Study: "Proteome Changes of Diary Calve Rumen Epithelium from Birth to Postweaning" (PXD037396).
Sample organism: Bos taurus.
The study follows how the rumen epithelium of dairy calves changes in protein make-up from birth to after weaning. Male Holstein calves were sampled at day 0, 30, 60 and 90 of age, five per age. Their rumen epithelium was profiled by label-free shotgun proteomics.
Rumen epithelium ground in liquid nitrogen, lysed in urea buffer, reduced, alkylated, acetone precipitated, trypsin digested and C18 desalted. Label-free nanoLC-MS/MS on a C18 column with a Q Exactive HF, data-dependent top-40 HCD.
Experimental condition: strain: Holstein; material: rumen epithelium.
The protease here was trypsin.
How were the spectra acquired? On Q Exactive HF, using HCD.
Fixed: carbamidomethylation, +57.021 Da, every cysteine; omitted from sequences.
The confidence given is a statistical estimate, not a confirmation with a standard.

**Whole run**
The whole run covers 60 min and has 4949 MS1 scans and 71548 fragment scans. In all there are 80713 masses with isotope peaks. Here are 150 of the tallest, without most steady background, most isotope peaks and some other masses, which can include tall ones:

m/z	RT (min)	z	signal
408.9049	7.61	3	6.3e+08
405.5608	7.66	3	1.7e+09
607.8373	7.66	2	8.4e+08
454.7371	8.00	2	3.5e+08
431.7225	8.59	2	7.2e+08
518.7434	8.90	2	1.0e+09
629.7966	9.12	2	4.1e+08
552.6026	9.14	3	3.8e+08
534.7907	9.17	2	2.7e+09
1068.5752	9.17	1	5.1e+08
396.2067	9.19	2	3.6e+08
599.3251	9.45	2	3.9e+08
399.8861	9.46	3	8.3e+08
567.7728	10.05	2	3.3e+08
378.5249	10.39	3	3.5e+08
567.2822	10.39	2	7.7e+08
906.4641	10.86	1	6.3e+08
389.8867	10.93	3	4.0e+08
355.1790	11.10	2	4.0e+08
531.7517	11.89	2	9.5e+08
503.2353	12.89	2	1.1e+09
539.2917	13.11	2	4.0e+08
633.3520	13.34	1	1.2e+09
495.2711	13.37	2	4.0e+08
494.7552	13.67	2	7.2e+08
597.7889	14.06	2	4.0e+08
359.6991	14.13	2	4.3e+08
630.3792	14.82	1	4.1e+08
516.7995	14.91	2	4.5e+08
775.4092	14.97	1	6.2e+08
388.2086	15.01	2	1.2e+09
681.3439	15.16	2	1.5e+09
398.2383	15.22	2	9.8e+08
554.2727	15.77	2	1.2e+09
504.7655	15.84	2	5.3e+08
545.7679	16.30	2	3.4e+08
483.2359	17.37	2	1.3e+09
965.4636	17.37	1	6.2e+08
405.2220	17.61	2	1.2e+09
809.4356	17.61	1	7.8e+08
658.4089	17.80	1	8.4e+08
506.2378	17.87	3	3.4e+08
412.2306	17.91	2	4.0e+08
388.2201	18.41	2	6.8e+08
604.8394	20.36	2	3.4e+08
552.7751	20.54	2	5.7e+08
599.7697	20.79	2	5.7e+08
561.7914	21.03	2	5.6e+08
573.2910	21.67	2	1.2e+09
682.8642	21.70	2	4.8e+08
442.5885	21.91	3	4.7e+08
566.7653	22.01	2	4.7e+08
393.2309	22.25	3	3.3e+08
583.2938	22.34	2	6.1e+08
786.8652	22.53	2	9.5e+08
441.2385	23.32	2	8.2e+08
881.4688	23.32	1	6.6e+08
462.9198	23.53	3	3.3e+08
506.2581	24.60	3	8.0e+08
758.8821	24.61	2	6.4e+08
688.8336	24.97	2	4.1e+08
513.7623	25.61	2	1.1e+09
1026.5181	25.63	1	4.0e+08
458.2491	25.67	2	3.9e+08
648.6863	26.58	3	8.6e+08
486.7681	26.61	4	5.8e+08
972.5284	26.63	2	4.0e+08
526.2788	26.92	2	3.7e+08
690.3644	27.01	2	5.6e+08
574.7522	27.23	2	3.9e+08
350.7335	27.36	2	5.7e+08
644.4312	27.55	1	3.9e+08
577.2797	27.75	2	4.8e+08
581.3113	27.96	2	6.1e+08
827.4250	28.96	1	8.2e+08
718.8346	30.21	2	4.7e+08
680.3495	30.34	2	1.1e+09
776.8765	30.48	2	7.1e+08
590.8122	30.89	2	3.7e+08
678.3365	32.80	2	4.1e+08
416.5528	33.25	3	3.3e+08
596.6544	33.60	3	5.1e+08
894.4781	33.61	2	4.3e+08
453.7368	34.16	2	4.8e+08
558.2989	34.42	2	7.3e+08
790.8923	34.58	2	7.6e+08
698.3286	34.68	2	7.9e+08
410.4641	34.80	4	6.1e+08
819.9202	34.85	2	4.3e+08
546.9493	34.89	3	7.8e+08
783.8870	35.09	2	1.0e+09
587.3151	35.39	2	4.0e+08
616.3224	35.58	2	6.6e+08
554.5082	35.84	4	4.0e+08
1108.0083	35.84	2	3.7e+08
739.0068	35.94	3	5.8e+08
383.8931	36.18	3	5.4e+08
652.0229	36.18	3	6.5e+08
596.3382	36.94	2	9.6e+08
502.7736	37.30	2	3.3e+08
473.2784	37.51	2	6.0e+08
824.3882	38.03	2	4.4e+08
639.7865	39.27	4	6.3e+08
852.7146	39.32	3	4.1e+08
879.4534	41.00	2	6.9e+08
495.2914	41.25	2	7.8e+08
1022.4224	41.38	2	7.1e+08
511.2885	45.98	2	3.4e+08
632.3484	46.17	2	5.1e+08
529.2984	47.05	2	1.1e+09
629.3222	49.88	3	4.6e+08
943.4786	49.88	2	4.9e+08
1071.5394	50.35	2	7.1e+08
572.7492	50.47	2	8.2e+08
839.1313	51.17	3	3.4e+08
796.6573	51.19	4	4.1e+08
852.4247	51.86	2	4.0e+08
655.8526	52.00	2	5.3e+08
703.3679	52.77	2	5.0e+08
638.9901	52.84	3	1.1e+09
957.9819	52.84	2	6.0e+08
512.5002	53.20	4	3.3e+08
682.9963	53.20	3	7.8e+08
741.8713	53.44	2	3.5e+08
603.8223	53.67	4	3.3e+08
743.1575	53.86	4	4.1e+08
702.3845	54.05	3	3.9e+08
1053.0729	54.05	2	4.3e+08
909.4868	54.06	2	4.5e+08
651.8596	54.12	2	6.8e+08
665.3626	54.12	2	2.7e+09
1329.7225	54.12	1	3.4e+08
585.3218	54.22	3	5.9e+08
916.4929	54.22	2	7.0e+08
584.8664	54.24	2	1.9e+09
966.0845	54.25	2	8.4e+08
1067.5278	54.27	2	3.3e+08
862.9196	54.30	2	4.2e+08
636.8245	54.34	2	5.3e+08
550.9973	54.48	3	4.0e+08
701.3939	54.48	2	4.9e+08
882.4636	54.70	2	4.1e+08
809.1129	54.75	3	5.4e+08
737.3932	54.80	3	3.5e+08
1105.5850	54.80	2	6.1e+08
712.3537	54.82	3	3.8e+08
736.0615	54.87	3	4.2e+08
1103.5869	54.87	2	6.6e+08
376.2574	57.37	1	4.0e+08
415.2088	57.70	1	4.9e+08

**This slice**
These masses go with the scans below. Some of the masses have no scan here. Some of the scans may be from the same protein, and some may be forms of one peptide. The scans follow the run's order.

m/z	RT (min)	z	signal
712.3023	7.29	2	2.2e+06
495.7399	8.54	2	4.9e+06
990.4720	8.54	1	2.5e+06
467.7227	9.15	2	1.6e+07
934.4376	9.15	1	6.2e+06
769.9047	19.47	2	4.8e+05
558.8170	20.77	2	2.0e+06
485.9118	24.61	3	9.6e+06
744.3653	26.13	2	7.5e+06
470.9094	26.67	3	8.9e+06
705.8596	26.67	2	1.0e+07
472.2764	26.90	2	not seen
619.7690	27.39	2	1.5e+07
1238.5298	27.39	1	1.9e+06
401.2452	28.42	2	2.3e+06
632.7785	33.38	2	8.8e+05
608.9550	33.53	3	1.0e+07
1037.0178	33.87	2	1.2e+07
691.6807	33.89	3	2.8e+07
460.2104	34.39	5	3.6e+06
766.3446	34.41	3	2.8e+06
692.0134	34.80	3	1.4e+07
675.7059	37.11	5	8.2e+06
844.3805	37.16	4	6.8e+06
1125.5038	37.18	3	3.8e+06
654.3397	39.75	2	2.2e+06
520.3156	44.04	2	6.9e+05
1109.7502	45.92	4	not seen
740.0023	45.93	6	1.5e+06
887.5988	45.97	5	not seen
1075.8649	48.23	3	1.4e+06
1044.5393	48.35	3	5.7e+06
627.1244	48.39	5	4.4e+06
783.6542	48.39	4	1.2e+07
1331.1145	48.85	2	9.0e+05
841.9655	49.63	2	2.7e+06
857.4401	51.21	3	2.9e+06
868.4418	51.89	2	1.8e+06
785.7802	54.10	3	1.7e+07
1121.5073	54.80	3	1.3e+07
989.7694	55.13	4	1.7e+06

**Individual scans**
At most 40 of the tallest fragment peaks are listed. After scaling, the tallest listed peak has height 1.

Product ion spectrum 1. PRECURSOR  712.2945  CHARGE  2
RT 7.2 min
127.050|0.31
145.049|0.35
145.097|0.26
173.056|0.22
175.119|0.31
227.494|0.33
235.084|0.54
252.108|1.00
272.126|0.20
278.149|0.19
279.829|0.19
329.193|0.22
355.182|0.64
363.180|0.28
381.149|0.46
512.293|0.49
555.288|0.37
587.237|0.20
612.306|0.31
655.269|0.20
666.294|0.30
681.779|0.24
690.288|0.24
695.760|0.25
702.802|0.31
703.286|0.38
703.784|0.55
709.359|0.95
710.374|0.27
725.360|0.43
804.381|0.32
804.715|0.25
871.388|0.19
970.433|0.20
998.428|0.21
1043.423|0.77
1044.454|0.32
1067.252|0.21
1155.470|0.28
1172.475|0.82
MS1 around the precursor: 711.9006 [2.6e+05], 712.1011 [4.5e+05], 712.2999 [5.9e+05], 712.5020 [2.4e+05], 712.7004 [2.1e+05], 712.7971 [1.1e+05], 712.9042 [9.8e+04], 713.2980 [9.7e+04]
Potential peptides: {"NHEGDEDDSHIR": 0.99}
From: E3 ubiquitin-protein ligase CHIP (STUB1, E1B7G3)
Assignments:
- 252.108: b2
- 1172.475: y10
- 1043.423: y9
- 703.784: precursor-NH3 2+
- 235.084: b2-NH3
- 512.293: y4
- 381.149: b3
- 703.286: precursor-H2O 2+
- 175.119: y1
- 173.056: internal-GD
- 655.269: y11 2+
- 871.388: y7

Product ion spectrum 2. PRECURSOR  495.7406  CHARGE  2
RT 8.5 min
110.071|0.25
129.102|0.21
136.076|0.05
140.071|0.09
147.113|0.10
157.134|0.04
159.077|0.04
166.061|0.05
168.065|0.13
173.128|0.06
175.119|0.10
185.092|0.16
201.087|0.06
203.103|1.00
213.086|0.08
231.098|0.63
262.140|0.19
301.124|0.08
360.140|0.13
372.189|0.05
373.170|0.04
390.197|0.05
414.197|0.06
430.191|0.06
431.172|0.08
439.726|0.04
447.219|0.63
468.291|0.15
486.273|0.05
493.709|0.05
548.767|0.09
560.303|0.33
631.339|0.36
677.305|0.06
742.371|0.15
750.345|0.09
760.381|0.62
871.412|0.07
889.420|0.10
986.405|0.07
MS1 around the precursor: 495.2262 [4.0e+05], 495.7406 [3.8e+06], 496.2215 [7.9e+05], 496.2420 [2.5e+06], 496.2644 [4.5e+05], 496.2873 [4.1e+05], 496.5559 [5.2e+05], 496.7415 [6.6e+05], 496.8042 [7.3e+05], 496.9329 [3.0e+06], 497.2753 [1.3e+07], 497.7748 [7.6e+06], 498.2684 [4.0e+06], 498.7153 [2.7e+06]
Potential peptides: {"TEEAIGQDK": 0.99}
From: Medium-chain acyl-CoA ligase ACSF2, mitochondrial (ACSF2, Q17QJ1)
Assignments:
- 203.103: a2
- 231.098: b2
- 447.219: y4
- 760.381: y7
- 631.339: y6
- 560.303: y5
- 129.102: y1-H2O
- 262.140: y2
- 742.371: y7-H2O
- 360.140: b3
- 147.113: y1
- 889.420: y8
- 213.086: b2-H2O
- 431.172: b4
- 871.412: y8-H2O
- 430.191: y4-NH3
- 414.197: internal-IGQD
- 201.087: internal-EA
- 390.197: y3
- 372.189: y3-H2O
- 373.170: y3-NH3

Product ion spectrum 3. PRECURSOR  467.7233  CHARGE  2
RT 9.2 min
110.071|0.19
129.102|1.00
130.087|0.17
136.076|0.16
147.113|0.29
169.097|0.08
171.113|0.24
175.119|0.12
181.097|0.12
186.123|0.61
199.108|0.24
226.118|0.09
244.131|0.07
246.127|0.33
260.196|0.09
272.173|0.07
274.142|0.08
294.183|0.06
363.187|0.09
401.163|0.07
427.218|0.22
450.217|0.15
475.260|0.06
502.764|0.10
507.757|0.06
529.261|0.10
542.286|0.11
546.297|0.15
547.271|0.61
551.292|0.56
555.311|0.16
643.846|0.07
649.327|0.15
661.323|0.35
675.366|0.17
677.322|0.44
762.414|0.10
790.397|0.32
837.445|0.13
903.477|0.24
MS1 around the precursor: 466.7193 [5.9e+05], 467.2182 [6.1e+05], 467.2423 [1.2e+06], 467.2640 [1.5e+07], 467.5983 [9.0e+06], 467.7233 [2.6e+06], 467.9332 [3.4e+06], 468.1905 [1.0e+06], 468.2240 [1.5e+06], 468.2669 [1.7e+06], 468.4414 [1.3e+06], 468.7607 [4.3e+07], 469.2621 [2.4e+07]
Potential peptides: {"CLDATAQR": 0.90}
From: Medium-chain acyl-CoA ligase ACSF2, mitochondrial (ACSF2, Q17QJ1)
Assignments:
- 661.323: y6
- 246.127: a2
- 546.297: y5
- 175.119: y1
- 475.260: y4

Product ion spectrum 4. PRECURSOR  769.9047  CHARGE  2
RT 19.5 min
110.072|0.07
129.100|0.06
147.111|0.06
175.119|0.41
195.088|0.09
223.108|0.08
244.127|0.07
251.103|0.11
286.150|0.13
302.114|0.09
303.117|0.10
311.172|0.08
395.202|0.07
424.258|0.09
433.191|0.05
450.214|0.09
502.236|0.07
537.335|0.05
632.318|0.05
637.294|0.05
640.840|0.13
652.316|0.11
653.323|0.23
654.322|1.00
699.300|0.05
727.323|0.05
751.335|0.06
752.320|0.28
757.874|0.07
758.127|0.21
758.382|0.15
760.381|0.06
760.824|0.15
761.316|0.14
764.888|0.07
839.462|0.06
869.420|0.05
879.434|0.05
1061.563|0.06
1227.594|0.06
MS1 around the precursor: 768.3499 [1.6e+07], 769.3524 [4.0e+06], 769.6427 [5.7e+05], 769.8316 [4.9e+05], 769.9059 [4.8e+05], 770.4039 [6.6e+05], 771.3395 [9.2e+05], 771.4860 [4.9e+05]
Potential peptides: unassigned

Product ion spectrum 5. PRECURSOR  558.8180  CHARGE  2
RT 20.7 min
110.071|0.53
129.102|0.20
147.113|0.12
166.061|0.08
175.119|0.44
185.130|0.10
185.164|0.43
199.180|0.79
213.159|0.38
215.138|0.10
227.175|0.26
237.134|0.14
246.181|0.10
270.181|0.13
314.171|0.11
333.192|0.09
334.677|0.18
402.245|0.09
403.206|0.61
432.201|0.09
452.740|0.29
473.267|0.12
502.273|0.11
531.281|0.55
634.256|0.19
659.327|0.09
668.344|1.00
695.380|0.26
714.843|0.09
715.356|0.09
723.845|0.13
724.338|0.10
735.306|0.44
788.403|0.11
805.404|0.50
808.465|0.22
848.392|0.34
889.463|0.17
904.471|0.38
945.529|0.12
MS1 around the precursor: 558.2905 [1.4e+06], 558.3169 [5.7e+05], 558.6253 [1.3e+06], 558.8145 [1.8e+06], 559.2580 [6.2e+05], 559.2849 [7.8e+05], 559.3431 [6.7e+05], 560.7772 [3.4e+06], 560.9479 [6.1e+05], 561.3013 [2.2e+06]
Potential peptides: {"LVVHHENIR": 0.99}
From: Medium-chain acyl-CoA ligase ACSF2, mitochondrial (ACSF2, Q17QJ1)
Assignments:
- 668.344: y5
- 403.206: y6 2+
- 110.071: H immonium
- 805.404: y6
- 175.119: y1
- 185.164: a2
- 213.159: b2
- 904.471: y7
- 452.740: y7 2+
- 334.677: y5 2+
- 237.134: internal-VH
- 502.273: y8 2+
- 402.245: y3

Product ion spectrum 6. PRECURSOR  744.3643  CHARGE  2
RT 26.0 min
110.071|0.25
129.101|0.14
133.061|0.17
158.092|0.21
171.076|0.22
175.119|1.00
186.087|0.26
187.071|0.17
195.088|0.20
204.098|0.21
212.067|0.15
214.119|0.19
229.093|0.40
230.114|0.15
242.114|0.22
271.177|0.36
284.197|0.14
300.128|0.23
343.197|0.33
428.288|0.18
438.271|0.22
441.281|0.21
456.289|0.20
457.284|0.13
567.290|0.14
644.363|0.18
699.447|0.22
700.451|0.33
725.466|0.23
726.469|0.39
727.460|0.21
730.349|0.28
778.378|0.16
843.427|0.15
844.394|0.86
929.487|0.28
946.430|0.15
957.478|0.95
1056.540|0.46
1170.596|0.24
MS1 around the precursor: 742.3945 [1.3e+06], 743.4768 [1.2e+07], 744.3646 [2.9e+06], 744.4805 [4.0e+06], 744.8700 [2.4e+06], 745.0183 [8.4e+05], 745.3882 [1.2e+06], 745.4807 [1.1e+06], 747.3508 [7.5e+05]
Potential peptides: {"GATLSHYNIVNNAN": 0.99}
From: Medium-chain acyl-CoA ligase ACSF2, mitochondrial (ACSF2, Q17QJ1)
Assignments:
- 957.478: b9
- 844.394: b8
- 1056.540: b10
- 343.197: b4
- 730.349: b7
- 929.487: a9
- 186.087: y2-H2O
- 110.071: H immonium
- 1170.596: b11
- 300.128: y3-H2O
- 204.098: y2
- 133.061: y1
- 187.071: y2-NH3
- 230.114: b3
- 567.290: b6

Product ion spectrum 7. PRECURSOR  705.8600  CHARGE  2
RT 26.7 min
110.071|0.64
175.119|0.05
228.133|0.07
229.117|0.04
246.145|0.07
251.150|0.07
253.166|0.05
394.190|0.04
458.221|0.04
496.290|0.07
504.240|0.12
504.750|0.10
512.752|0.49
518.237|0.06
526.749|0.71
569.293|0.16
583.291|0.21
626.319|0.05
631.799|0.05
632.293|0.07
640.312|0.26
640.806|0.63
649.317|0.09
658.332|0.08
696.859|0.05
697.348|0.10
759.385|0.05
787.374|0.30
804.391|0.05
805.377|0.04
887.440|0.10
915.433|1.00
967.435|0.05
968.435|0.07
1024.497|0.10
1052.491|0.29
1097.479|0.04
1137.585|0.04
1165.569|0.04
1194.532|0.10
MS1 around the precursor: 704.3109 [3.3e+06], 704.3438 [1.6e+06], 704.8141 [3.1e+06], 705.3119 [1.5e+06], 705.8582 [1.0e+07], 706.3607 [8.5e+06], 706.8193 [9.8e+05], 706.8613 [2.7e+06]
Potential peptides: {"LREQMEQHLNL": 0.99}
From: Medium-chain acyl-CoA ligase ACSF2, mitochondrial (ACSF2, Q17QJ1)
Assignments:
- 915.433: b7
- 526.749: b8 2+
- 110.071: H immonium
- 640.806: y10-NH3 2+
- 787.374: b6
- 1052.491: b8
- 640.312: b10 2+
- 583.291: b9 2+
- 1024.497: a8
- 887.440: a7
- 697.348: precursor-NH3 2+
- 649.317: y10 2+
- 658.332: b5
- 228.133: y2-H2O
- 246.145: y2
- 251.150: internal-HL
- 496.290: y4
- 518.237: b8-NH3 2+
- 253.166: b2-NH3
- 631.799: b10-NH3 2+
- 696.859: precursor-H2O 2+
- 458.221: b7 2+
- 1137.585: a9
- 229.117: y2-NH3
- 394.190: b6 2+
- 1165.569: b9

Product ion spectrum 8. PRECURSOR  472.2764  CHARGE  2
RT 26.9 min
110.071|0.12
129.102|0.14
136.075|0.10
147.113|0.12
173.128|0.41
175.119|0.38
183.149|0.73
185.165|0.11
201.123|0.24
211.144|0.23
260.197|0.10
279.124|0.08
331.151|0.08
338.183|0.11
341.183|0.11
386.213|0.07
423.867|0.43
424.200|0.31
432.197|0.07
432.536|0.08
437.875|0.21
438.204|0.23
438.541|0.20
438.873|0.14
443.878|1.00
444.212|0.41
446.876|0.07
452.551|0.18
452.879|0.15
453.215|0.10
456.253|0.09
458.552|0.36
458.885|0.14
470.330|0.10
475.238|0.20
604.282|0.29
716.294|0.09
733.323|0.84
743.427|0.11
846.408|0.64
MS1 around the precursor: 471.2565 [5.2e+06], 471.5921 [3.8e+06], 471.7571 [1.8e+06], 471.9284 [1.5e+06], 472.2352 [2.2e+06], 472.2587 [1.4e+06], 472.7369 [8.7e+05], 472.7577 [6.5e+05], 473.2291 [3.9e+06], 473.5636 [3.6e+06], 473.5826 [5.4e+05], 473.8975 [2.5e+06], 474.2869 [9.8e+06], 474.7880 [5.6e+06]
Potential peptides: {"SIHMKSLK": 0.70}
From: mitogen-activated protein kinase kinase kinase (MAP3K2, F1MSX4), if the peptide is right
Assignments:
- 173.128: a2
- 201.123: b2
- 129.102: y1-H2O
- 110.071: H immonium
- 147.113: y1
- 338.183: b3
- 743.427: y6
- 260.197: y2

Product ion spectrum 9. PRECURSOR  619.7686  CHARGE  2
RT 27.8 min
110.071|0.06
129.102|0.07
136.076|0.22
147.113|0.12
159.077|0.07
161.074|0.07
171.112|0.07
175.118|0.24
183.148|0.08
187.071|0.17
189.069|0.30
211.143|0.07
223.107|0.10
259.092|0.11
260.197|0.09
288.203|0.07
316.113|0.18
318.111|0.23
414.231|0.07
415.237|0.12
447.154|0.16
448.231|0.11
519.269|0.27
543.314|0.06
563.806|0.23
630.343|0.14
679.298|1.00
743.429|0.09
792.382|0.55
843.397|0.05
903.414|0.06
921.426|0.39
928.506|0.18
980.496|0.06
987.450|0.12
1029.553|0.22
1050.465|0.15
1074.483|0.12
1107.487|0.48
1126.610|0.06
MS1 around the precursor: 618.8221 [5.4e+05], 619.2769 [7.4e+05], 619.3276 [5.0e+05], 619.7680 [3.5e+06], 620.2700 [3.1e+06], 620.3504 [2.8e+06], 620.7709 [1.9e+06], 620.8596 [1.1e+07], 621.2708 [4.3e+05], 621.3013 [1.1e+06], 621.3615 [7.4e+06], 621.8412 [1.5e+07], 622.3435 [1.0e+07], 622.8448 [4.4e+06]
Potential peptides: {"MGEEICACIR": 0.99}
From: Medium-chain acyl-CoA ligase ACSF2, mitochondrial (ACSF2, Q17QJ1)
Assignments:
- 679.298: y5
- 792.382: y6
- 1107.487: y9
- 921.426: y7
- 189.069: b2
- 519.269: y4
- 175.118: y1
- 318.111: b3
- 316.113: internal-GEE
- 187.071: internal-GE
- 447.154: b4
- 1050.465: y8
- 259.092: internal-EE
- 448.231: y3
- 159.077: internal-GE-CO
- 288.203: y2
- 161.074: a2
- 903.414: y7-H2O
Looks chimeric with: LPTGQISGPEIK [z=2] - y1 147.113, b2 211.143, y2 260.197, y5 543.314, y6 630.343, y7 743.429, y9 928.506, b10 980.496, y10 1029.553, y11 1126.610

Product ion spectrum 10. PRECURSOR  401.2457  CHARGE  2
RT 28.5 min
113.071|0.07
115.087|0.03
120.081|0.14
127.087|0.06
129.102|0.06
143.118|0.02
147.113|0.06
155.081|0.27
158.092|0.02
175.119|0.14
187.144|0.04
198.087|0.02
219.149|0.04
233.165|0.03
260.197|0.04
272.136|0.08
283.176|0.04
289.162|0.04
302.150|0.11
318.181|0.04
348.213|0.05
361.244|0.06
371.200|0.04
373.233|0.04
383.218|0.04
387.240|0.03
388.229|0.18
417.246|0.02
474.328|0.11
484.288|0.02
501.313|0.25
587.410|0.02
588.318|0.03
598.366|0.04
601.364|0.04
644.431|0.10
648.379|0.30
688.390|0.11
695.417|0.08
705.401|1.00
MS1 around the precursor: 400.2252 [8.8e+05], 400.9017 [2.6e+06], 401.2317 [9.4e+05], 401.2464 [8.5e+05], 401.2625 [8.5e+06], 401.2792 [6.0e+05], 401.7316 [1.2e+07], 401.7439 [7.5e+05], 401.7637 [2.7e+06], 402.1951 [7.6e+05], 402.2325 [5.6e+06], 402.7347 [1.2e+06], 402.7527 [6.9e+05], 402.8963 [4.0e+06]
Potential peptides: {"LSALELR": 0.90}
From: Echinoderm microtubule-associated protein-like 4 (EML4, A0AAA9S0H3)
Assignments:
- 175.119: y1
- 688.390: y6
- 601.364: y5
- 158.092: y1-NH3
- 417.246: y3

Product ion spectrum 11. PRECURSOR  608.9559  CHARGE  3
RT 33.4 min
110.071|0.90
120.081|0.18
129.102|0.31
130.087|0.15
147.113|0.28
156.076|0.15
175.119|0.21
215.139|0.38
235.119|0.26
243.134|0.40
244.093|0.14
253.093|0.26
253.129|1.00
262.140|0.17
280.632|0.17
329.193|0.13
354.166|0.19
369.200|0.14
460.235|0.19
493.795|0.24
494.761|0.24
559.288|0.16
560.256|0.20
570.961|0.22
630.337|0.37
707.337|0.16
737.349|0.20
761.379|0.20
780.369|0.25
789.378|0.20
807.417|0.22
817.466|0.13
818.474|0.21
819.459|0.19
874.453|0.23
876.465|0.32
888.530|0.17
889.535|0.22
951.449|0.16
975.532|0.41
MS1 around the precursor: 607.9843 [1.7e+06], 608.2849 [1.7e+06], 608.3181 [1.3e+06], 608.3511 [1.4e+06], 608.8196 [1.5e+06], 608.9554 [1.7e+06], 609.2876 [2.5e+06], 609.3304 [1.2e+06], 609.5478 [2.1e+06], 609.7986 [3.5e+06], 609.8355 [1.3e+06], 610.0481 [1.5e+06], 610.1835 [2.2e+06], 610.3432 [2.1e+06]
Potential peptides: {"HDLGHFMLHCLTTDK": 0.99}
From: Flavin reductase (NADPH) (BLVRB, P52556)
Assignments:
- 110.071: H immonium
- 129.102: y1-H2O
- 147.113: y1
- 253.093: b2
- 560.256: b5
- 737.349: y6
- 354.166: b6 2+
- 120.081: F immonium
- 280.632: b5 2+
- 262.140: y2
- 951.449: b8
- 130.087: y1-NH3

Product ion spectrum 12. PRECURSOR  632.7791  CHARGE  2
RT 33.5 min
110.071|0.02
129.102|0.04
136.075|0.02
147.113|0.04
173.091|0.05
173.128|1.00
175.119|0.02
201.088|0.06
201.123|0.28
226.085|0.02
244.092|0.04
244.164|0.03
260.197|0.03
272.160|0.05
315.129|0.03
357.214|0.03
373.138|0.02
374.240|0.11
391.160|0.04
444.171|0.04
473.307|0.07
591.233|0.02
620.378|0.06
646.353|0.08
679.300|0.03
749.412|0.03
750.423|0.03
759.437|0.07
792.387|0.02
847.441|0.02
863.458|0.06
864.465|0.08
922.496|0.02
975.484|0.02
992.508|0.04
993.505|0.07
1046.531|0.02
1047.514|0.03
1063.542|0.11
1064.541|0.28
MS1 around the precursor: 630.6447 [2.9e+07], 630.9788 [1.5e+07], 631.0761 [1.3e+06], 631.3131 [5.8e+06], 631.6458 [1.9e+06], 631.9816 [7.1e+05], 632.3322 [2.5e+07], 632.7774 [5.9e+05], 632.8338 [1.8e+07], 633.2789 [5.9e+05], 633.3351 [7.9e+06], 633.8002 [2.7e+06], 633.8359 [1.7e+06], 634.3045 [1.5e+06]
Potential peptides: {"(+26)-MGEEICACIR": 0.35}
From: Medium-chain acyl-CoA ligase ACSF2, mitochondrial (ACSF2, Q17QJ1), if the peptide is right
Assignments:
- 679.300: y5
- 175.119: y1
- 792.387: y6

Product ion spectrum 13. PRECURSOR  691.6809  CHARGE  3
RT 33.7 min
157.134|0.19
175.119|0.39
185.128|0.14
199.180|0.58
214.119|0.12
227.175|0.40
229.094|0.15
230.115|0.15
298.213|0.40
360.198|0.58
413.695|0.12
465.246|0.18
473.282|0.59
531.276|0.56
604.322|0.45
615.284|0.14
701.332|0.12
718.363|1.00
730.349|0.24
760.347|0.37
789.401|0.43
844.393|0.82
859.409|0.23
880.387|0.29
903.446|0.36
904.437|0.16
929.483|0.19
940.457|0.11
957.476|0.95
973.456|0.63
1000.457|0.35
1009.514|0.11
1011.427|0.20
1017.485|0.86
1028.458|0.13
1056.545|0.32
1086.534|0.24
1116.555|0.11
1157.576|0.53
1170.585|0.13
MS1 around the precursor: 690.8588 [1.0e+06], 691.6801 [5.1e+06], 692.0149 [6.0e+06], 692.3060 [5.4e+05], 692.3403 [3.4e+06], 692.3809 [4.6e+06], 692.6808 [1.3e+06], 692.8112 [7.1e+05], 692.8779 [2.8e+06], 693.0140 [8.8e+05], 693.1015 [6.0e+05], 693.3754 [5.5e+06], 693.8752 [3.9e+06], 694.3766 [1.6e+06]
Relative to scan 6, this peptide measures about 585.31 Da heavier. The peaks in common include scan 6's b3, b7, b8, b9, b10 and b11. Moved by the same mass: scan 6's y1 to 718.363 (y6 here), y2 to 789.401 (y7 here).
Potential peptides: {"GATLSHYNIVNNANMIGQR": 0.99}
From: Medium-chain acyl-CoA ligase ACSF2, mitochondrial (ACSF2, Q17QJ1)
Assignments:
- 718.363: y6
- 957.476: b9
- 1017.485: y9
- 844.393: b8
- 473.282: y4
- 360.198: y3
- 604.322: y5
- 789.401: y7
- 175.119: y1
- 903.446: y8
- 1000.457: y9-NH3
- 1056.545: b10
- 730.349: b7
- 929.483: a9
- 229.094: internal-NN
- 230.115: b3
- 1170.585: b11
- 701.332: y6-NH3
- 413.695: b8-H2O 2+
- 214.119: internal-VN
- 940.457: b9-NH3
- 1116.555: y10
Looks chimeric with: LIAINVNDPEASK [z=2] - b2 227.175, b3 298.213, y5 531.276, y7 760.347, y8 859.409, y9 973.456, y10 1086.534, y11 1157.576

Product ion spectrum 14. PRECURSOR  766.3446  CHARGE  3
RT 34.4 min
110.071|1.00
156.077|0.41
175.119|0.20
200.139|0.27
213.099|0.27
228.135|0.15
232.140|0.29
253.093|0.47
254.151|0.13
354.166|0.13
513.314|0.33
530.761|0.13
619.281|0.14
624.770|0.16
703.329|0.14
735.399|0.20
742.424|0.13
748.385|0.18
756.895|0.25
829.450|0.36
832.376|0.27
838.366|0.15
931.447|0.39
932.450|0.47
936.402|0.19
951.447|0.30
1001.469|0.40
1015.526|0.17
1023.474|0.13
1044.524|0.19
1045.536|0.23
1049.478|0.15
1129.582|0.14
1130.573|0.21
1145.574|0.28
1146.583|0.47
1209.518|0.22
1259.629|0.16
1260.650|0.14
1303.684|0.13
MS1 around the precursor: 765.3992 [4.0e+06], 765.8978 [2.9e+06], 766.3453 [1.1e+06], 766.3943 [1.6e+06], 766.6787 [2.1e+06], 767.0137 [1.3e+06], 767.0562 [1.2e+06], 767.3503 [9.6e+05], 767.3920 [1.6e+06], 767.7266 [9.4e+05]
Relative to scan 11, this peptide measures about 472.17 Da heavier. Shared peaks include scan 11's b2, b6 2+ and b8. Shifted by that mass: scan 11's y1 to 619.281 (y5 here), y6 to 1209.518 (y10 here).
Potential peptides: {"HDLGHFMLHCLTTDKYDGH": 0.99}
From: Flavin reductase (NADPH) (BLVRB, P52556)
Assignments:
- 110.071: H immonium
- 253.093: b2
- 156.077: y1
- 951.447: b8
- 213.099: y2
- 1209.518: y10
- 936.402: y8
- 624.770: b10 2+
- 1049.478: y9
- 838.366: b7
- 619.281: y5
- 354.166: b6 2+

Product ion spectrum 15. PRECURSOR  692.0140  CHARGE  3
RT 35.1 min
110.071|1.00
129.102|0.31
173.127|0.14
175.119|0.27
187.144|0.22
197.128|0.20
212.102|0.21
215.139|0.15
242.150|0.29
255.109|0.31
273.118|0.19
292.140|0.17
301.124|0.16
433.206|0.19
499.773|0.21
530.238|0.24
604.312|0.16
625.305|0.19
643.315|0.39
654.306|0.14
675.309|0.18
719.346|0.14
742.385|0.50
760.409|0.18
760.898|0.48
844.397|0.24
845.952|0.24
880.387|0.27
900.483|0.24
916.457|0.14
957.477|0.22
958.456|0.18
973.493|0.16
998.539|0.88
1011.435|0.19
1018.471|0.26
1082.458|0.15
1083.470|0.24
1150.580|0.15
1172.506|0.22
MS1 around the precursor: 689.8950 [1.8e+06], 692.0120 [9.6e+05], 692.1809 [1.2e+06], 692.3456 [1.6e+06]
Potential peptides: {"GATLSHYNIVNNAN(deam)MIGQR": 0.30, "GATLSHYNIVNN(deam)ANMIGQR": 0.10, "GATLSHYNIVNNANMIGQ(deam)R": 0.10, "GATLSHYNIVN(deam)NANMIGQR": 0.05}
Too few site-determining ions to place the modification firmly.
From: Medium-chain acyl-CoA ligase ACSF2, mitochondrial (ACSF2, Q17QJ1), if the peptide is right
Assignments, assuming the first:
- 110.071: H immonium
- 175.119: y1
- 1018.471: y9
- 844.397: b8
- 957.477: b9
- 212.102: b3-H2O
- 604.312: y5
- 973.493: y17 2+
- 719.346: y6

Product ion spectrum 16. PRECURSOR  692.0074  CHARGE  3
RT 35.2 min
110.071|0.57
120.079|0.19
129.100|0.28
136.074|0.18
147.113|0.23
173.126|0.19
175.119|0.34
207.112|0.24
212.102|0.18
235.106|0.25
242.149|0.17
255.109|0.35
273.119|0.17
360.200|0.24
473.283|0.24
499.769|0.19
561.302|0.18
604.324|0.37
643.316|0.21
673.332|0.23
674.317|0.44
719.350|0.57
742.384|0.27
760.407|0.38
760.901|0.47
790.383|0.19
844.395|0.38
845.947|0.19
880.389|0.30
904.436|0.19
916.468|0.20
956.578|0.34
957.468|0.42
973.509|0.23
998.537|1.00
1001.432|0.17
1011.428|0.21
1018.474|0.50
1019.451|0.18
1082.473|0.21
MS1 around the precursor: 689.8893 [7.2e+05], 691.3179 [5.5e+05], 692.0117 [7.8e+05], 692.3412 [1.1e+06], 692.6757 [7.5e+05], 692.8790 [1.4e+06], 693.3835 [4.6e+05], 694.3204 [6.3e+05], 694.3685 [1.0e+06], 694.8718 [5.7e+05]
Compared with scan 13, this peptide measures about 0.98 Da heavier. Recurring here: scan 13's b8, y1, y3, y4 and y5. Shifted by that mass: that scan's y6 to 719.350, y7 to 790.383, y8 to 904.436, y9 to 1018.474.
Potential peptides: {"GATLSHYNIVNNAN(deam)MIGQR": 0.99}
From: Medium-chain acyl-CoA ligase ACSF2, mitochondrial (ACSF2, Q17QJ1)
Assignments:
- 110.071: H immonium
- 719.350: y6
- 1018.474: y9
- 844.395: b8
- 604.324: y5
- 175.119: y1
- 473.283: y4
- 360.200: y3
- 904.436: y8
- 790.383: y7
- 136.074: Y immonium
- 212.102: b3-H2O

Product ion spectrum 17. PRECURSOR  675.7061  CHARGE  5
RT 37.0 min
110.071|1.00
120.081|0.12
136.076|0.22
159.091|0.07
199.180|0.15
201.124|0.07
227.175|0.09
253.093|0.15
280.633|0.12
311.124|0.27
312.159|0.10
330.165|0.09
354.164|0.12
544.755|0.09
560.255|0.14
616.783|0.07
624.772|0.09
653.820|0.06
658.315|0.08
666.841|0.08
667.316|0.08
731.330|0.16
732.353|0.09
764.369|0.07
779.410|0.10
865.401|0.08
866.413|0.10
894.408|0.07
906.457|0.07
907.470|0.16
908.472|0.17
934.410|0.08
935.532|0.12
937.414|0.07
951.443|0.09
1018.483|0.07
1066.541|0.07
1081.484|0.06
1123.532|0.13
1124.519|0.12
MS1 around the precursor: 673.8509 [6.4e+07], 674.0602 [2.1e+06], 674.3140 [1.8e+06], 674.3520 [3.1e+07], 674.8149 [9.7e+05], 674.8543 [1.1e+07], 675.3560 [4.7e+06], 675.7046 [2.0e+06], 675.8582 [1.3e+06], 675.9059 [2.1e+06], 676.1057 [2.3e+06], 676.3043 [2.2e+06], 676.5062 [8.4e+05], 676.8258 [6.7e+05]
Compared with scan 14, this peptide measures about 1077.48 Da heavier. Recurring here: that scan's b2, b6 2+, b8 and b10 2+.
Potential peptides: {"HDLGHFMLHCLTTDKYDGHTTYPSHVYE": 0.90}
From: Flavin reductase (NADPH) (BLVRB, P52556)
Assignments:
- 110.071: H immonium
- 311.124: y2
- 136.076: Y immonium
- 731.330: y6
- 253.093: b2
- 560.255: b5
- 354.164: b6 2+
- 280.633: b5 2+
- 120.081: F immonium
- 624.772: b10 2+
- 951.443: b8
- 544.755: b9 2+
- 894.408: y7

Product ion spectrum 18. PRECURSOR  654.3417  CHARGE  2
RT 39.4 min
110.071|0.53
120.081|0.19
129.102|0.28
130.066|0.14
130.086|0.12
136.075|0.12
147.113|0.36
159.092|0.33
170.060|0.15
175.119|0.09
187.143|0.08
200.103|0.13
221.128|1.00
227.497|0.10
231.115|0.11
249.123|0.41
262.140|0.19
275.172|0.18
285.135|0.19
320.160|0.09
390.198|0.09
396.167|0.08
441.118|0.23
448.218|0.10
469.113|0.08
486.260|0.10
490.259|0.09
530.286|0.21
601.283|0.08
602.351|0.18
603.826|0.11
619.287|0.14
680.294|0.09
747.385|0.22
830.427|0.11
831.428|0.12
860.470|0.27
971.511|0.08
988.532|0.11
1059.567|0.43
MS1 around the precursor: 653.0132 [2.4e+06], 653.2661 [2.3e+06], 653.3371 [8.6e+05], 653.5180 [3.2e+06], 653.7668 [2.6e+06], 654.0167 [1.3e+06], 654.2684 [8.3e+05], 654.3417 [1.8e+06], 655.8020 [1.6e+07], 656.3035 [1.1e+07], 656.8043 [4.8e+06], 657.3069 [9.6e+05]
Potential peptides: {"TFAQLKEEVDK": 0.99}
From: Medium-chain acyl-CoA ligase ACSF2, mitochondrial (ACSF2, Q17QJ1)
Assignments:
- 221.128: a2
- 1059.567: y9
- 249.123: b2
- 147.113: y1
- 129.102: y1-H2O
- 860.470: y7
- 747.385: y6
- 530.286: y9 2+
- 262.140: y2
- 120.081: F immonium
- 619.287: y5
- 200.103: internal-AQ
- 130.086: y1-NH3
- 603.826: y10 2+
- 988.532: y8
- 231.115: b2-H2O
- 486.260: y8-NH3 2+
- 448.218: b4
- 320.160: b3
- 601.283: y5-H2O
- 971.511: y8-NH3

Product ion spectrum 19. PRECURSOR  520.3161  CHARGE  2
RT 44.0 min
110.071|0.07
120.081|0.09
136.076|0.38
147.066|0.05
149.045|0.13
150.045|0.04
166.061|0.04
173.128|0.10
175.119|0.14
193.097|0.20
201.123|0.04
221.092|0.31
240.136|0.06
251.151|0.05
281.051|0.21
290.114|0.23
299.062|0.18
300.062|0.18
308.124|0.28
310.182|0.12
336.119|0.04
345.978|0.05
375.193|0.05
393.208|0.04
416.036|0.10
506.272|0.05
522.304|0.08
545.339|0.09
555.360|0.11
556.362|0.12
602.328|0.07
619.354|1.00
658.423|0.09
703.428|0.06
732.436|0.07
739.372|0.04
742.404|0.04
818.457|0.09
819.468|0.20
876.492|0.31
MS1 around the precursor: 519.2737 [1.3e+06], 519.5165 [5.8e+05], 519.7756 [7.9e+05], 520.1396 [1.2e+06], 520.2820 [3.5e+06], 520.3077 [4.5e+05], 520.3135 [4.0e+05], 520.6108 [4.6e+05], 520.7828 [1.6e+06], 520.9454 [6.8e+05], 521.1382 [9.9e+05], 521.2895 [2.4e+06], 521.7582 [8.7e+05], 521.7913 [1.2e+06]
Potential peptides: {"AAS(-h2o)GLLSIGLR": 0.35}
From: Medium-chain acyl-CoA ligase ACSF2, mitochondrial (ACSF2, Q17QJ1), if the peptide is right
Assignments:
- 175.119: y1
- 545.339: y5
- 658.423: y6

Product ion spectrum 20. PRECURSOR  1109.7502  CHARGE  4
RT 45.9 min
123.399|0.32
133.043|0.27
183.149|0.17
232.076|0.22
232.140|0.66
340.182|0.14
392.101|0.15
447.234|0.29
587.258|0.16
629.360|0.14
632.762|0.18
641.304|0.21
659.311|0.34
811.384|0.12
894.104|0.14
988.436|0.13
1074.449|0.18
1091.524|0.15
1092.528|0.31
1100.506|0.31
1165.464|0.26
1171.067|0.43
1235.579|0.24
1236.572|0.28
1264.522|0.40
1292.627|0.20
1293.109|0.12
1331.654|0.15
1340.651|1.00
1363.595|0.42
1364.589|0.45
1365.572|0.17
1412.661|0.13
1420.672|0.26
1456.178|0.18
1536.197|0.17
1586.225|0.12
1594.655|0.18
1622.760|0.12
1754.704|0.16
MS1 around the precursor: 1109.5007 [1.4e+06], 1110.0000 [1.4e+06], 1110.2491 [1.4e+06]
Potential peptides: {"AYHPQCFTCVVCACPLEGTSFIVDQANRPHCVPDYHK as its M+2 isotope": 0.90}
From: Zyxin (ZYX, F6PUM3)
Assignments:
- 1340.651: y23 2+
- 1364.589: b11 isotope
- 1171.067: y20 2+
- 1363.595: b11
- 1264.522: b10
- 659.311: y5
- 447.234: y3
- 133.043: C(cam) immonium
- 1165.464: b9
- 1420.672: y24 2+
- 1235.579: y21 2+
- 232.076: internal-CA
- 641.304: y5-H2O
- 1594.655: b13
- 1456.178: y25 2+
- 632.762: b10 2+
- 1536.197: y26 2+
- 1754.704: b14
- 1331.654: y23-H2O 2+
- 894.104: y23 3+
- 811.384: y13 2+

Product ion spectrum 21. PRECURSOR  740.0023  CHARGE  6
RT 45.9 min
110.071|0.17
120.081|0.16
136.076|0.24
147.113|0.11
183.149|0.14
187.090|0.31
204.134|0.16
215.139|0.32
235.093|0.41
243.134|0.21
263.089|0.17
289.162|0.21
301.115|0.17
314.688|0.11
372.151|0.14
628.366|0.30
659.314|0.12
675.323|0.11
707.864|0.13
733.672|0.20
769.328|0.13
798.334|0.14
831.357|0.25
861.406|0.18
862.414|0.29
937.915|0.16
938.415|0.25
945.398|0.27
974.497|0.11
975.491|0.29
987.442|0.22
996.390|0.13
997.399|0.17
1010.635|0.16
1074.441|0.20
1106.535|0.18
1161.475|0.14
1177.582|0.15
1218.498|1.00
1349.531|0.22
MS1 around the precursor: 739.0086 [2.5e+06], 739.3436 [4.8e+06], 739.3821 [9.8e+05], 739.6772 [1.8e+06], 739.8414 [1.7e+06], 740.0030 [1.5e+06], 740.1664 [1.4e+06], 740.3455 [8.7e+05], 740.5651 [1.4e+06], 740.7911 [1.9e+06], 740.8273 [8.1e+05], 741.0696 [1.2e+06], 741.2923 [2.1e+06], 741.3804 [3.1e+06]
Potential peptides: {"AYHPQCFTCVVCACPLEGTSFIVDQANRPHCVPDYHK as its M+1 isotope": 0.50, "AYHPQCFTCVVCACPLEGTSFIVDQAN(deam)RPHCVPDYHK": 0.05}
A deamidated peptide is hard to tell from a heavier isotope of the unmodified one.
From: Zyxin (ZYX, F6PUM3), if the peptide is right
Assignments, assuming the first:
- 136.076: Y immonium
- 110.071: H immonium
- 120.081: F immonium
- 1161.475: b20-NH3 2+
- 659.314: y5
- 147.113: y1

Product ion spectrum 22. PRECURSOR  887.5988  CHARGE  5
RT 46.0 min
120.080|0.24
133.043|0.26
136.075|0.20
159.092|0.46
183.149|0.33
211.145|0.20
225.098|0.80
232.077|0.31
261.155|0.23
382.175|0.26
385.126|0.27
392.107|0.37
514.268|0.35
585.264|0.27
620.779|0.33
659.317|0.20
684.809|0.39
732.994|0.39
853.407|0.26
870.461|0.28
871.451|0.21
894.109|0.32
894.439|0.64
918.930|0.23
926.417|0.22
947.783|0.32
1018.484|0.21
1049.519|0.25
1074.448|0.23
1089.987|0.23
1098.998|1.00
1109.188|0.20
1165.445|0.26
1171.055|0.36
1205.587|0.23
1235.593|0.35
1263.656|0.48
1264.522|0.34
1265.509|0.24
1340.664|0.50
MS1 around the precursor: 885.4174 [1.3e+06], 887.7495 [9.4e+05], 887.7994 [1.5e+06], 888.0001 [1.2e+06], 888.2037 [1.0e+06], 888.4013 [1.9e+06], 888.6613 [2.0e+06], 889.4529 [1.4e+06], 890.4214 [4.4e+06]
Potential peptides: {"AYHPQCFTCVVCACPLEGTSFIVDQANRPHCVPDYHK": 0.60}
From: Zyxin (ZYX, F6PUM3), if the peptide is right
Assignments:
- 894.439: y23 3+ isotope
- 1340.664: y23 2+
- 392.107: internal-CAC
- 1171.055: y20 2+
- 1235.593: y21 2+
- 1264.522: b10
- 894.109: y23 3+
- 1165.445: b9
- 133.043: C(cam) immonium
- 120.080: F immonium
- 659.317: y5
- 136.075: Y immonium

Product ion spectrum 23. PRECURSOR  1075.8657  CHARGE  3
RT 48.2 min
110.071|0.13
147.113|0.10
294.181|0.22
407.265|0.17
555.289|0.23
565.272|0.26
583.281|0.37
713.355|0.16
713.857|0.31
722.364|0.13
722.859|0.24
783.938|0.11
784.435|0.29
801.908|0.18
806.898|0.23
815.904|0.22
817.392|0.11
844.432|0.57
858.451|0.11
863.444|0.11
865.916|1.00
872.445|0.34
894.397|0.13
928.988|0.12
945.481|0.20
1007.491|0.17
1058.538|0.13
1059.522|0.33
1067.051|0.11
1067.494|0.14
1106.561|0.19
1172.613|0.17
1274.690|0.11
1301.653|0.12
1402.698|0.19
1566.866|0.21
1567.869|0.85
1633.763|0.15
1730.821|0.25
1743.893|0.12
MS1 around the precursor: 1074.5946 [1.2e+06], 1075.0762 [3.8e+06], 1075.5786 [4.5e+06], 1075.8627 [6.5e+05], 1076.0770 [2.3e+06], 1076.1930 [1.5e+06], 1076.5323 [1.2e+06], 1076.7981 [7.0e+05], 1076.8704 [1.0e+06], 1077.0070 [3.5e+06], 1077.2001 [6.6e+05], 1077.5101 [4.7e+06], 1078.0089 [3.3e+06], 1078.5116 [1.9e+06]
Potential peptides: {"VMPHTEAQIVNTETGTLTELNTPGELCIR as its M+1 isotope": 0.65, "VMPHTEAQIVN(deam)TETGTLTELNTPGELCIR": 0.20}
A deamidated peptide is hard to tell from a heavier isotope of the unmodified one.
From: Medium-chain acyl-CoA ligase ACSF2, mitochondrial (ACSF2, Q17QJ1)
Assignments, assuming the first:
- 844.432: y7
- 1059.522: y9
- 945.481: y8
- 1106.561: b10
- 1402.698: y12
- 1007.491: b9
- 1172.613: y10
- 110.071: H immonium
- 1301.653: y11

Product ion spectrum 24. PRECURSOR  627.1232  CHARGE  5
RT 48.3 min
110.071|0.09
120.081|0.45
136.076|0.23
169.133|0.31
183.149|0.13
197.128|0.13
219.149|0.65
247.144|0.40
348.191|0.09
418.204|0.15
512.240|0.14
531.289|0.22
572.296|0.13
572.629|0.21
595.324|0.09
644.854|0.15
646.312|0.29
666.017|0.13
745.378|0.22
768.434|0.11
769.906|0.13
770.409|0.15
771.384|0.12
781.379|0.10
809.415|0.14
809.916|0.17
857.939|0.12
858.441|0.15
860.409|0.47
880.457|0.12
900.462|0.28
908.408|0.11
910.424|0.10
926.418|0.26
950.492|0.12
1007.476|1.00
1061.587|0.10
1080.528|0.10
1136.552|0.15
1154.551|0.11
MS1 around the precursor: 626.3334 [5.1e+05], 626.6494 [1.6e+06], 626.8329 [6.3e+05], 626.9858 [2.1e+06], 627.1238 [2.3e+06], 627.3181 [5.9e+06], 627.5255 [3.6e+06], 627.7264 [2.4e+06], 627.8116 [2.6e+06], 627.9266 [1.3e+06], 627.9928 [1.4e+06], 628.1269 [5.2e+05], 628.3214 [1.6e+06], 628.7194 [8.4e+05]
Potential peptides: {"SSGELDHTVPLPVGGFSYVQGHVGLHLSNK": 0.90}
From: Medium-chain acyl-CoA ligase ACSF2, mitochondrial (ACSF2, Q17QJ1)
Assignments:
- 120.081: F immonium
- 900.462: y17 2+
- 926.418: b9
- 136.076: Y immonium
- 531.289: y10 2+
- 1136.552: b11
- 644.854: y12 2+
- 770.409: y14 2+ isotope
- 512.240: b10 2+
- 769.906: y14 2+
- 666.017: y19 3+
- 908.408: b9-H2O
- 768.434: y7
- 1061.587: y10
- 595.324: y11 2+
- 110.071: H immonium
- 348.191: y3

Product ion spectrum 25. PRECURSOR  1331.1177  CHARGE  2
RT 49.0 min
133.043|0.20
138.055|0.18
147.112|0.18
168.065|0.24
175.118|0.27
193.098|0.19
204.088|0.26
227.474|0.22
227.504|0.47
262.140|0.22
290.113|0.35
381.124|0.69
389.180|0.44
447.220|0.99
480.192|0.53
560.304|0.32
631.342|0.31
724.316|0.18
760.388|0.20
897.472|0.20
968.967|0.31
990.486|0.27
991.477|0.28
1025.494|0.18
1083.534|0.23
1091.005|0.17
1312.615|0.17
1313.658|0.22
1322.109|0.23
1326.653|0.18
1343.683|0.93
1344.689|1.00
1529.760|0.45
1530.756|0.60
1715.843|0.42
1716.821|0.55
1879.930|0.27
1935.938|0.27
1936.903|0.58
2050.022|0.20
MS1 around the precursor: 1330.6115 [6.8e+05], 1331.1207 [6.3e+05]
Potential peptides: {"GYCVMLGYWGEPQKTEEAIGQDK as its M+2 isotope": 0.50, "GYCVMLGYWGEPQ(deam)KTEEAIGQDK as its M+1 isotope": 0.45}
A deamidated peptide is hard to tell from a heavier isotope of the unmodified one.
From: Medium-chain acyl-CoA ligase ACSF2, mitochondrial (ACSF2, Q17QJ1)
Assignments, assuming the first:
- 1344.689: y12 isotope
- 447.220: y4
- 1343.683: y12
- 381.124: b3
- 1530.756: y14 isotope
- 480.192: b4
- 1529.760: y14
- 1715.843: y15
- 560.304: y5
- 631.342: y6
- 262.140: y2
- 133.043: C(cam) immonium
- 760.388: y7
- 193.098: a2
- 724.316: b6
- 147.112: y1
- 1326.653: y12-NH3

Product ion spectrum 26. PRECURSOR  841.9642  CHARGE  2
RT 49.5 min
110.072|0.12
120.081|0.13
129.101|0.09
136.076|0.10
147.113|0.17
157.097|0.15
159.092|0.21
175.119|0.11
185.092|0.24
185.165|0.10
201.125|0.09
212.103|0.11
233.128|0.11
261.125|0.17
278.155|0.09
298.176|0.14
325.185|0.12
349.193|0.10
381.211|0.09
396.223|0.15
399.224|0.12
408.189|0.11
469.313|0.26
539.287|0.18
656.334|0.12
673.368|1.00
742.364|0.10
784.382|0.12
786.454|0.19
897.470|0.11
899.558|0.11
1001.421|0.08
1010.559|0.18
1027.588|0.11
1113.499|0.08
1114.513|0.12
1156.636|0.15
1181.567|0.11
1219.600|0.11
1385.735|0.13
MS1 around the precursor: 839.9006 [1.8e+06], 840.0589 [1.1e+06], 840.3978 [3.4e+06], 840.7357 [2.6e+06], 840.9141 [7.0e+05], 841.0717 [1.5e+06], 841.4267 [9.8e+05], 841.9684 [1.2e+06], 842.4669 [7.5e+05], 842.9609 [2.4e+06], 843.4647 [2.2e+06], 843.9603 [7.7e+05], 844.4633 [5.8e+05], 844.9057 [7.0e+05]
Potential peptides: {"SPLTQEQLIPNLAMK": 0.99}
From: E3 ubiquitin-protein ligase CHIP (STUB1, E1B7G3)
Assignments:
- 673.368: y6
- 185.092: b2
- 786.454: y7
- 1010.559: b9
- 147.113: y1
- 261.125: y2-NH3
- 1156.636: y10
- 157.097: a2
- 396.223: internal-PNLA
- 298.176: b3
- 1385.735: y12
- 399.224: b4
- 325.185: internal-IPN
- 656.334: b6
- 784.382: b7
- 212.103: internal-PN
- 897.470: b8
- 1027.588: y9
- 349.193: y3
- 278.155: y2
- 129.101: y1-H2O
- 381.211: b4-H2O

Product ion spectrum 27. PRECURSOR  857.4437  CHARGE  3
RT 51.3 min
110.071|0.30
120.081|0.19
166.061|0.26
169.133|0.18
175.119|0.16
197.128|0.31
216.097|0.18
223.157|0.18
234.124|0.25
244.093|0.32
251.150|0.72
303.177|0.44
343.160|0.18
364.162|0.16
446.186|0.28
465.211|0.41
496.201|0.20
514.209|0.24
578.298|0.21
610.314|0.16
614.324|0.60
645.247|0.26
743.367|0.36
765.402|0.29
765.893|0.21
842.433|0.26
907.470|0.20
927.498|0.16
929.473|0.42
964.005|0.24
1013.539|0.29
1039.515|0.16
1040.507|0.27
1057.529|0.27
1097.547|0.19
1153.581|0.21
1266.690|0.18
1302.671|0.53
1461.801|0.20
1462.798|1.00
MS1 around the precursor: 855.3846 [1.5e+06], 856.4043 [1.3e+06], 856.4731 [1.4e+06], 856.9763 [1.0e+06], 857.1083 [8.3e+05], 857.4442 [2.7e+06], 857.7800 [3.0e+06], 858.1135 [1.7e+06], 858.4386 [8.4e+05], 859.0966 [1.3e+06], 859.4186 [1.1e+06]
Potential peptides: {"TTNEVVLAVGFHPTDANIIITCGK": 0.90}
From: Echinoderm microtubule-associated protein-like 4 (EML4, A0AAA9S0H3)
Assignments:
- 1302.671: y12
- 465.211: y4
- 110.071: H immonium
- 1013.539: y19 2+
- 446.186: b4
- 964.005: y18 2+
- 578.298: y5
- 907.470: y17 2+
- 120.081: F immonium
- 343.160: internal-NEV
- 364.162: y3
- 927.498: b9

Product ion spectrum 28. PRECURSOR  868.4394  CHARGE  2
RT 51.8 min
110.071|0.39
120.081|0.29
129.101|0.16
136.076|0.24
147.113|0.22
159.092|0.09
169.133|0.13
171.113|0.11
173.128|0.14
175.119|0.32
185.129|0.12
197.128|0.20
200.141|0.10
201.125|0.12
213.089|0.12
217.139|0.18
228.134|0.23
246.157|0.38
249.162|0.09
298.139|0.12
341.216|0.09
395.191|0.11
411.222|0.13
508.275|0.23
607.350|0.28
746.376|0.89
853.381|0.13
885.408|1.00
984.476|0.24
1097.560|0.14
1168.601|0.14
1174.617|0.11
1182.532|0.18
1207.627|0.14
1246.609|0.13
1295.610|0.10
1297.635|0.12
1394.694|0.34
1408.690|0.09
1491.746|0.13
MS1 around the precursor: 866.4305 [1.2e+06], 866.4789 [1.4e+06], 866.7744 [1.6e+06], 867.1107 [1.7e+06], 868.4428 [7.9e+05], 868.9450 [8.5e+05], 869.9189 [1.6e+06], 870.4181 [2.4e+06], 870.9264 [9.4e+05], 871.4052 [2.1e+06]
Potential peptides: {"MLPPEALVPYYTDAR": 0.99}
From: Large ribosomal subunit protein uL15m (MRPL15, Q0VC21)
Assignments:
- 885.408: y7
- 746.376: y13 2+
- 246.157: y2
- 1394.694: y12
- 175.119: y1
- 984.476: y8
- 136.076: Y immonium
- 508.275: internal-PPEAL
- 197.128: internal-VP
- 217.139: a2
- 1097.560: y9
- 1168.601: y10
- 411.222: internal-PEAL
- 169.133: internal-VP-CO
- 1491.746: y13
- 298.139: internal-PEA
- 1297.635: y11
- 185.129: internal-AL
- 395.191: internal-PPEA

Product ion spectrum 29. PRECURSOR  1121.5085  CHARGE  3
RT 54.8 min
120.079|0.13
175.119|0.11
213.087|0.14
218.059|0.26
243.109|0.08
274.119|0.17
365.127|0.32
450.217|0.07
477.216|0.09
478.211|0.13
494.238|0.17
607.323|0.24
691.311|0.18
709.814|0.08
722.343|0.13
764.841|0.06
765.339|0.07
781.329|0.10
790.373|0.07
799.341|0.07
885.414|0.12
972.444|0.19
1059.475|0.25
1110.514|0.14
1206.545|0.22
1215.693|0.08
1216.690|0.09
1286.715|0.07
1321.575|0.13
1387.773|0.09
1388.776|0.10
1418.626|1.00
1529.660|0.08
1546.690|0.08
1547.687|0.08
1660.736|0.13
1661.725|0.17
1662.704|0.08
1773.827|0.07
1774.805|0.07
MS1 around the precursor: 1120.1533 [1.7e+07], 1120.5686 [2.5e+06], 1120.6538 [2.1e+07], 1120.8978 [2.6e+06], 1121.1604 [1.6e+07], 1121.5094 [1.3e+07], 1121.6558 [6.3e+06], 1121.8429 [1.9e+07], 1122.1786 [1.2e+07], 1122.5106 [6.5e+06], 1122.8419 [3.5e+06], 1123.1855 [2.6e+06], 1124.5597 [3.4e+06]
Potential peptides: {"GCFLYGTPTMFVDVLNQPDFSSYDISTMR as its M+1 isotope": 0.60, "GCFLYGTPTMFVDVLN(deam)QPDFSSYDISTMR": 0.25}
From: Medium-chain acyl-CoA ligase ACSF2, mitochondrial (ACSF2, Q17QJ1)
Assignments, assuming the first:
- 1418.626: y12
- 365.127: b3
- 218.059: b2
- 1059.475: y9
- 607.323: y5
- 1206.545: y10
- 972.444: y8
- 691.311: internal-PTMFVD
- 494.238: y4
- 1661.725: y14 isotope
- 213.087: internal-PD
- 478.211: b4
- 722.343: y6
- 1660.736: y14
- 120.079: F immonium
- 1321.575: y11
- 885.414: y7
- 175.119: y1
- 781.329: b7-H2O
- 477.216: y4-NH3
- 709.814: y12 2+
- 243.109: internal-NQ
- 1547.687: y13 isotope
- 1529.660: y13-NH3
- 1546.690: y13
- 799.341: b7
- 765.339: y13-NH3 2+
- 450.217: a4
- 764.841: y13-H2O 2+

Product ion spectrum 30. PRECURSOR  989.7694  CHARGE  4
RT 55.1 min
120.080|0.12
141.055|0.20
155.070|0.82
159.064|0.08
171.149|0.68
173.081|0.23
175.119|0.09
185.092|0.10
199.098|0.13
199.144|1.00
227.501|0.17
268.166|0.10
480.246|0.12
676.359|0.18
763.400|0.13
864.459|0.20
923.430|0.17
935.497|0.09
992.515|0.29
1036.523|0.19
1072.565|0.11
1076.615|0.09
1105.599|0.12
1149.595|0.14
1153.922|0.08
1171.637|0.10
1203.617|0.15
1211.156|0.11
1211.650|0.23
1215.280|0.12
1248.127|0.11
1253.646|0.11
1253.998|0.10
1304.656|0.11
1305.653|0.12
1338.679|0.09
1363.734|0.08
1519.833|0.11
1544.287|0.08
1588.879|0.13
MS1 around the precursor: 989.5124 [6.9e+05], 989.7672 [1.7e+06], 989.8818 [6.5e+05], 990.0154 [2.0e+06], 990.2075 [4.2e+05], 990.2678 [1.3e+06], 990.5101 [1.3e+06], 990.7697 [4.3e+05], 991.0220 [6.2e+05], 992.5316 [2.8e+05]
Potential peptides: {"VVLPSPLYHCLGSVGGTMVSLMHGVTLILCSPVFEGK as its M+1 isotope": 0.90}
From: Medium-chain acyl-CoA ligase ACSF2, mitochondrial (ACSF2, Q17QJ1)
Assignments:
- 199.144: b2
- 171.149: a2
- 1036.523: y9
- 676.359: y6
- 923.430: y8
- 1149.595: y10
- 763.400: y7
- 480.246: y4
- 1215.280: y34 3+
- 120.080: F immonium
- 1519.833: y14
- 185.092: internal-PS
- 1338.679: y26 2+
- 1153.922: y32 3+
- 1363.734: y12

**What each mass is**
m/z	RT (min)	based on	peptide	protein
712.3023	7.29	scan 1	NHEGDEDDSHIR	STUB1
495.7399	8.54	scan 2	TEEAIGQDK	ACSF2
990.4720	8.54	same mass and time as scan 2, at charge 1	TEEAIGQDK	ACSF2
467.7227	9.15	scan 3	CLDATAQR	ACSF2
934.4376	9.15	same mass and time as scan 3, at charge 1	CLDATAQR	ACSF2
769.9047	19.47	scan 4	not assigned	-
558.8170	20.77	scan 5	LVVHHENIR	ACSF2
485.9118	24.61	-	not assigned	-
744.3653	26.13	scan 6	GATLSHYNIVNNAN	ACSF2
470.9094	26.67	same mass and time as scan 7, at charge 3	LREQMEQHLNL	ACSF2
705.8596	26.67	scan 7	LREQMEQHLNL	ACSF2
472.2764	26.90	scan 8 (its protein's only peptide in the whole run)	SIHMKSLK (uncertain)	MAP3K2, if the peptide is right (rests on one peptide)
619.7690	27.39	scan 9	MGEEICACIR	ACSF2
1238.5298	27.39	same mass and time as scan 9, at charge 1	MGEEICACIR	ACSF2
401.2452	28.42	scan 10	LSALELR	EML4
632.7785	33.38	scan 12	(+26)-MGEEICACIR (only a guess)	ACSF2, if the peptide is right
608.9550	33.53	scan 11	HDLGHFMLHCLTTDK	BLVRB
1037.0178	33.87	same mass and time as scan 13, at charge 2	GATLSHYNIVNNANMIGQR	ACSF2
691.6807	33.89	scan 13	GATLSHYNIVNNANMIGQR	ACSF2
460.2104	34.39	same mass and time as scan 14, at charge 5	HDLGHFMLHCLTTDKYDGH	BLVRB
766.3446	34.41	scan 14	HDLGHFMLHCLTTDKYDGH	BLVRB
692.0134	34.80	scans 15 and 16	GATLSHYNIVNNAN(deam)MIGQR	ACSF2
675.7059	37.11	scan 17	HDLGHFMLHCLTTDKYDGHTTYPSHVYE	BLVRB
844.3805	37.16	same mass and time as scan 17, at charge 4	HDLGHFMLHCLTTDKYDGHTTYPSHVYE	BLVRB
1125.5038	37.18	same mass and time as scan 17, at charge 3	HDLGHFMLHCLTTDKYDGHTTYPSHVYE	BLVRB
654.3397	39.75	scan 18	TFAQLKEEVDK	ACSF2
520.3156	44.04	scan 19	AAS(-h2o)GLLSIGLR (only a guess)	ACSF2, if the peptide is right
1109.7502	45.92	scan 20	AYHPQCFTCVVCACPLEGTSFIVDQANRPHCVPDYHK as its M+2 isotope	ZYX
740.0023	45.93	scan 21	AYHPQCFTCVVCACPLEGTSFIVDQANRPHCVPDYHK as its M+1 isotope (uncertain)	ZYX, if the peptide is right
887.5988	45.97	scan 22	AYHPQCFTCVVCACPLEGTSFIVDQANRPHCVPDYHK (uncertain)	ZYX, if the peptide is right
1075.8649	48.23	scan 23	VMPHTEAQIVNTETGTLTELNTPGELCIR as its M+1 isotope (uncertain)	ACSF2
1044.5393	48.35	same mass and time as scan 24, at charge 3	SSGELDHTVPLPVGGFSYVQGHVGLHLSNK	ACSF2
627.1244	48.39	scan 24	SSGELDHTVPLPVGGFSYVQGHVGLHLSNK	ACSF2
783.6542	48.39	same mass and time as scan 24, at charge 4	SSGELDHTVPLPVGGFSYVQGHVGLHLSNK	ACSF2
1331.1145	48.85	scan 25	GYCVMLGYWGEPQKTEEAIGQDK as its M+2 isotope (uncertain)	ACSF2
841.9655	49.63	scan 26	SPLTQEQLIPNLAMK	STUB1
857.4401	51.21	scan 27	TTNEVVLAVGFHPTDANIIITCGK	EML4
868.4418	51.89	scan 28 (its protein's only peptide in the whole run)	MLPPEALVPYYTDAR	MRPL15 (rests on one peptide)
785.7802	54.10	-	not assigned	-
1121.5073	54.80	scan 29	GCFLYGTPTMFVDVLNQPDFSSYDISTMR as its M+1 isotope (modification uncertain)	ACSF2
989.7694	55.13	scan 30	VVLPSPLYHCLGSVGGTMVSLMHGVTLILCSPVFEGK as its M+1 isotope	ACSF2

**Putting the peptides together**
- Scans 1 and 26: 2 peptides of E3 ubiquitin-protein ligase CHIP (STUB1, E1B7G3). These scans cover residues 472-483 and 562-576 of its 592 residues.
- Scans 2, 3, 5, 6, 7, 9, 13, 16, 18, 23, 24, 25, 29 and 30: 13 peptides of Medium-chain acyl-CoA ligase ACSF2, mitochondrial (ACSF2, Q17QJ1). These scans cover residues 43-72, 77-84, 91-99, 101-111, 272-290, 303-339, 350-378, 436-487, 548-557 and 605-615 of its 615 residues. Scans 12, 15 and 19 may belong here too.
- Scans 10 and 27: 2 peptides of Echinoderm microtubule-associated protein-like 4 (EML4, A0AAA9S0H3). These scans cover residues 41-47 and 435-458 of its 1009 residues.
- Scans 11, 14 and 17: 3 peptides of Flavin reductase (NADPH) (BLVRB, P52556). These scans cover residues 179-206 of its 206 residues.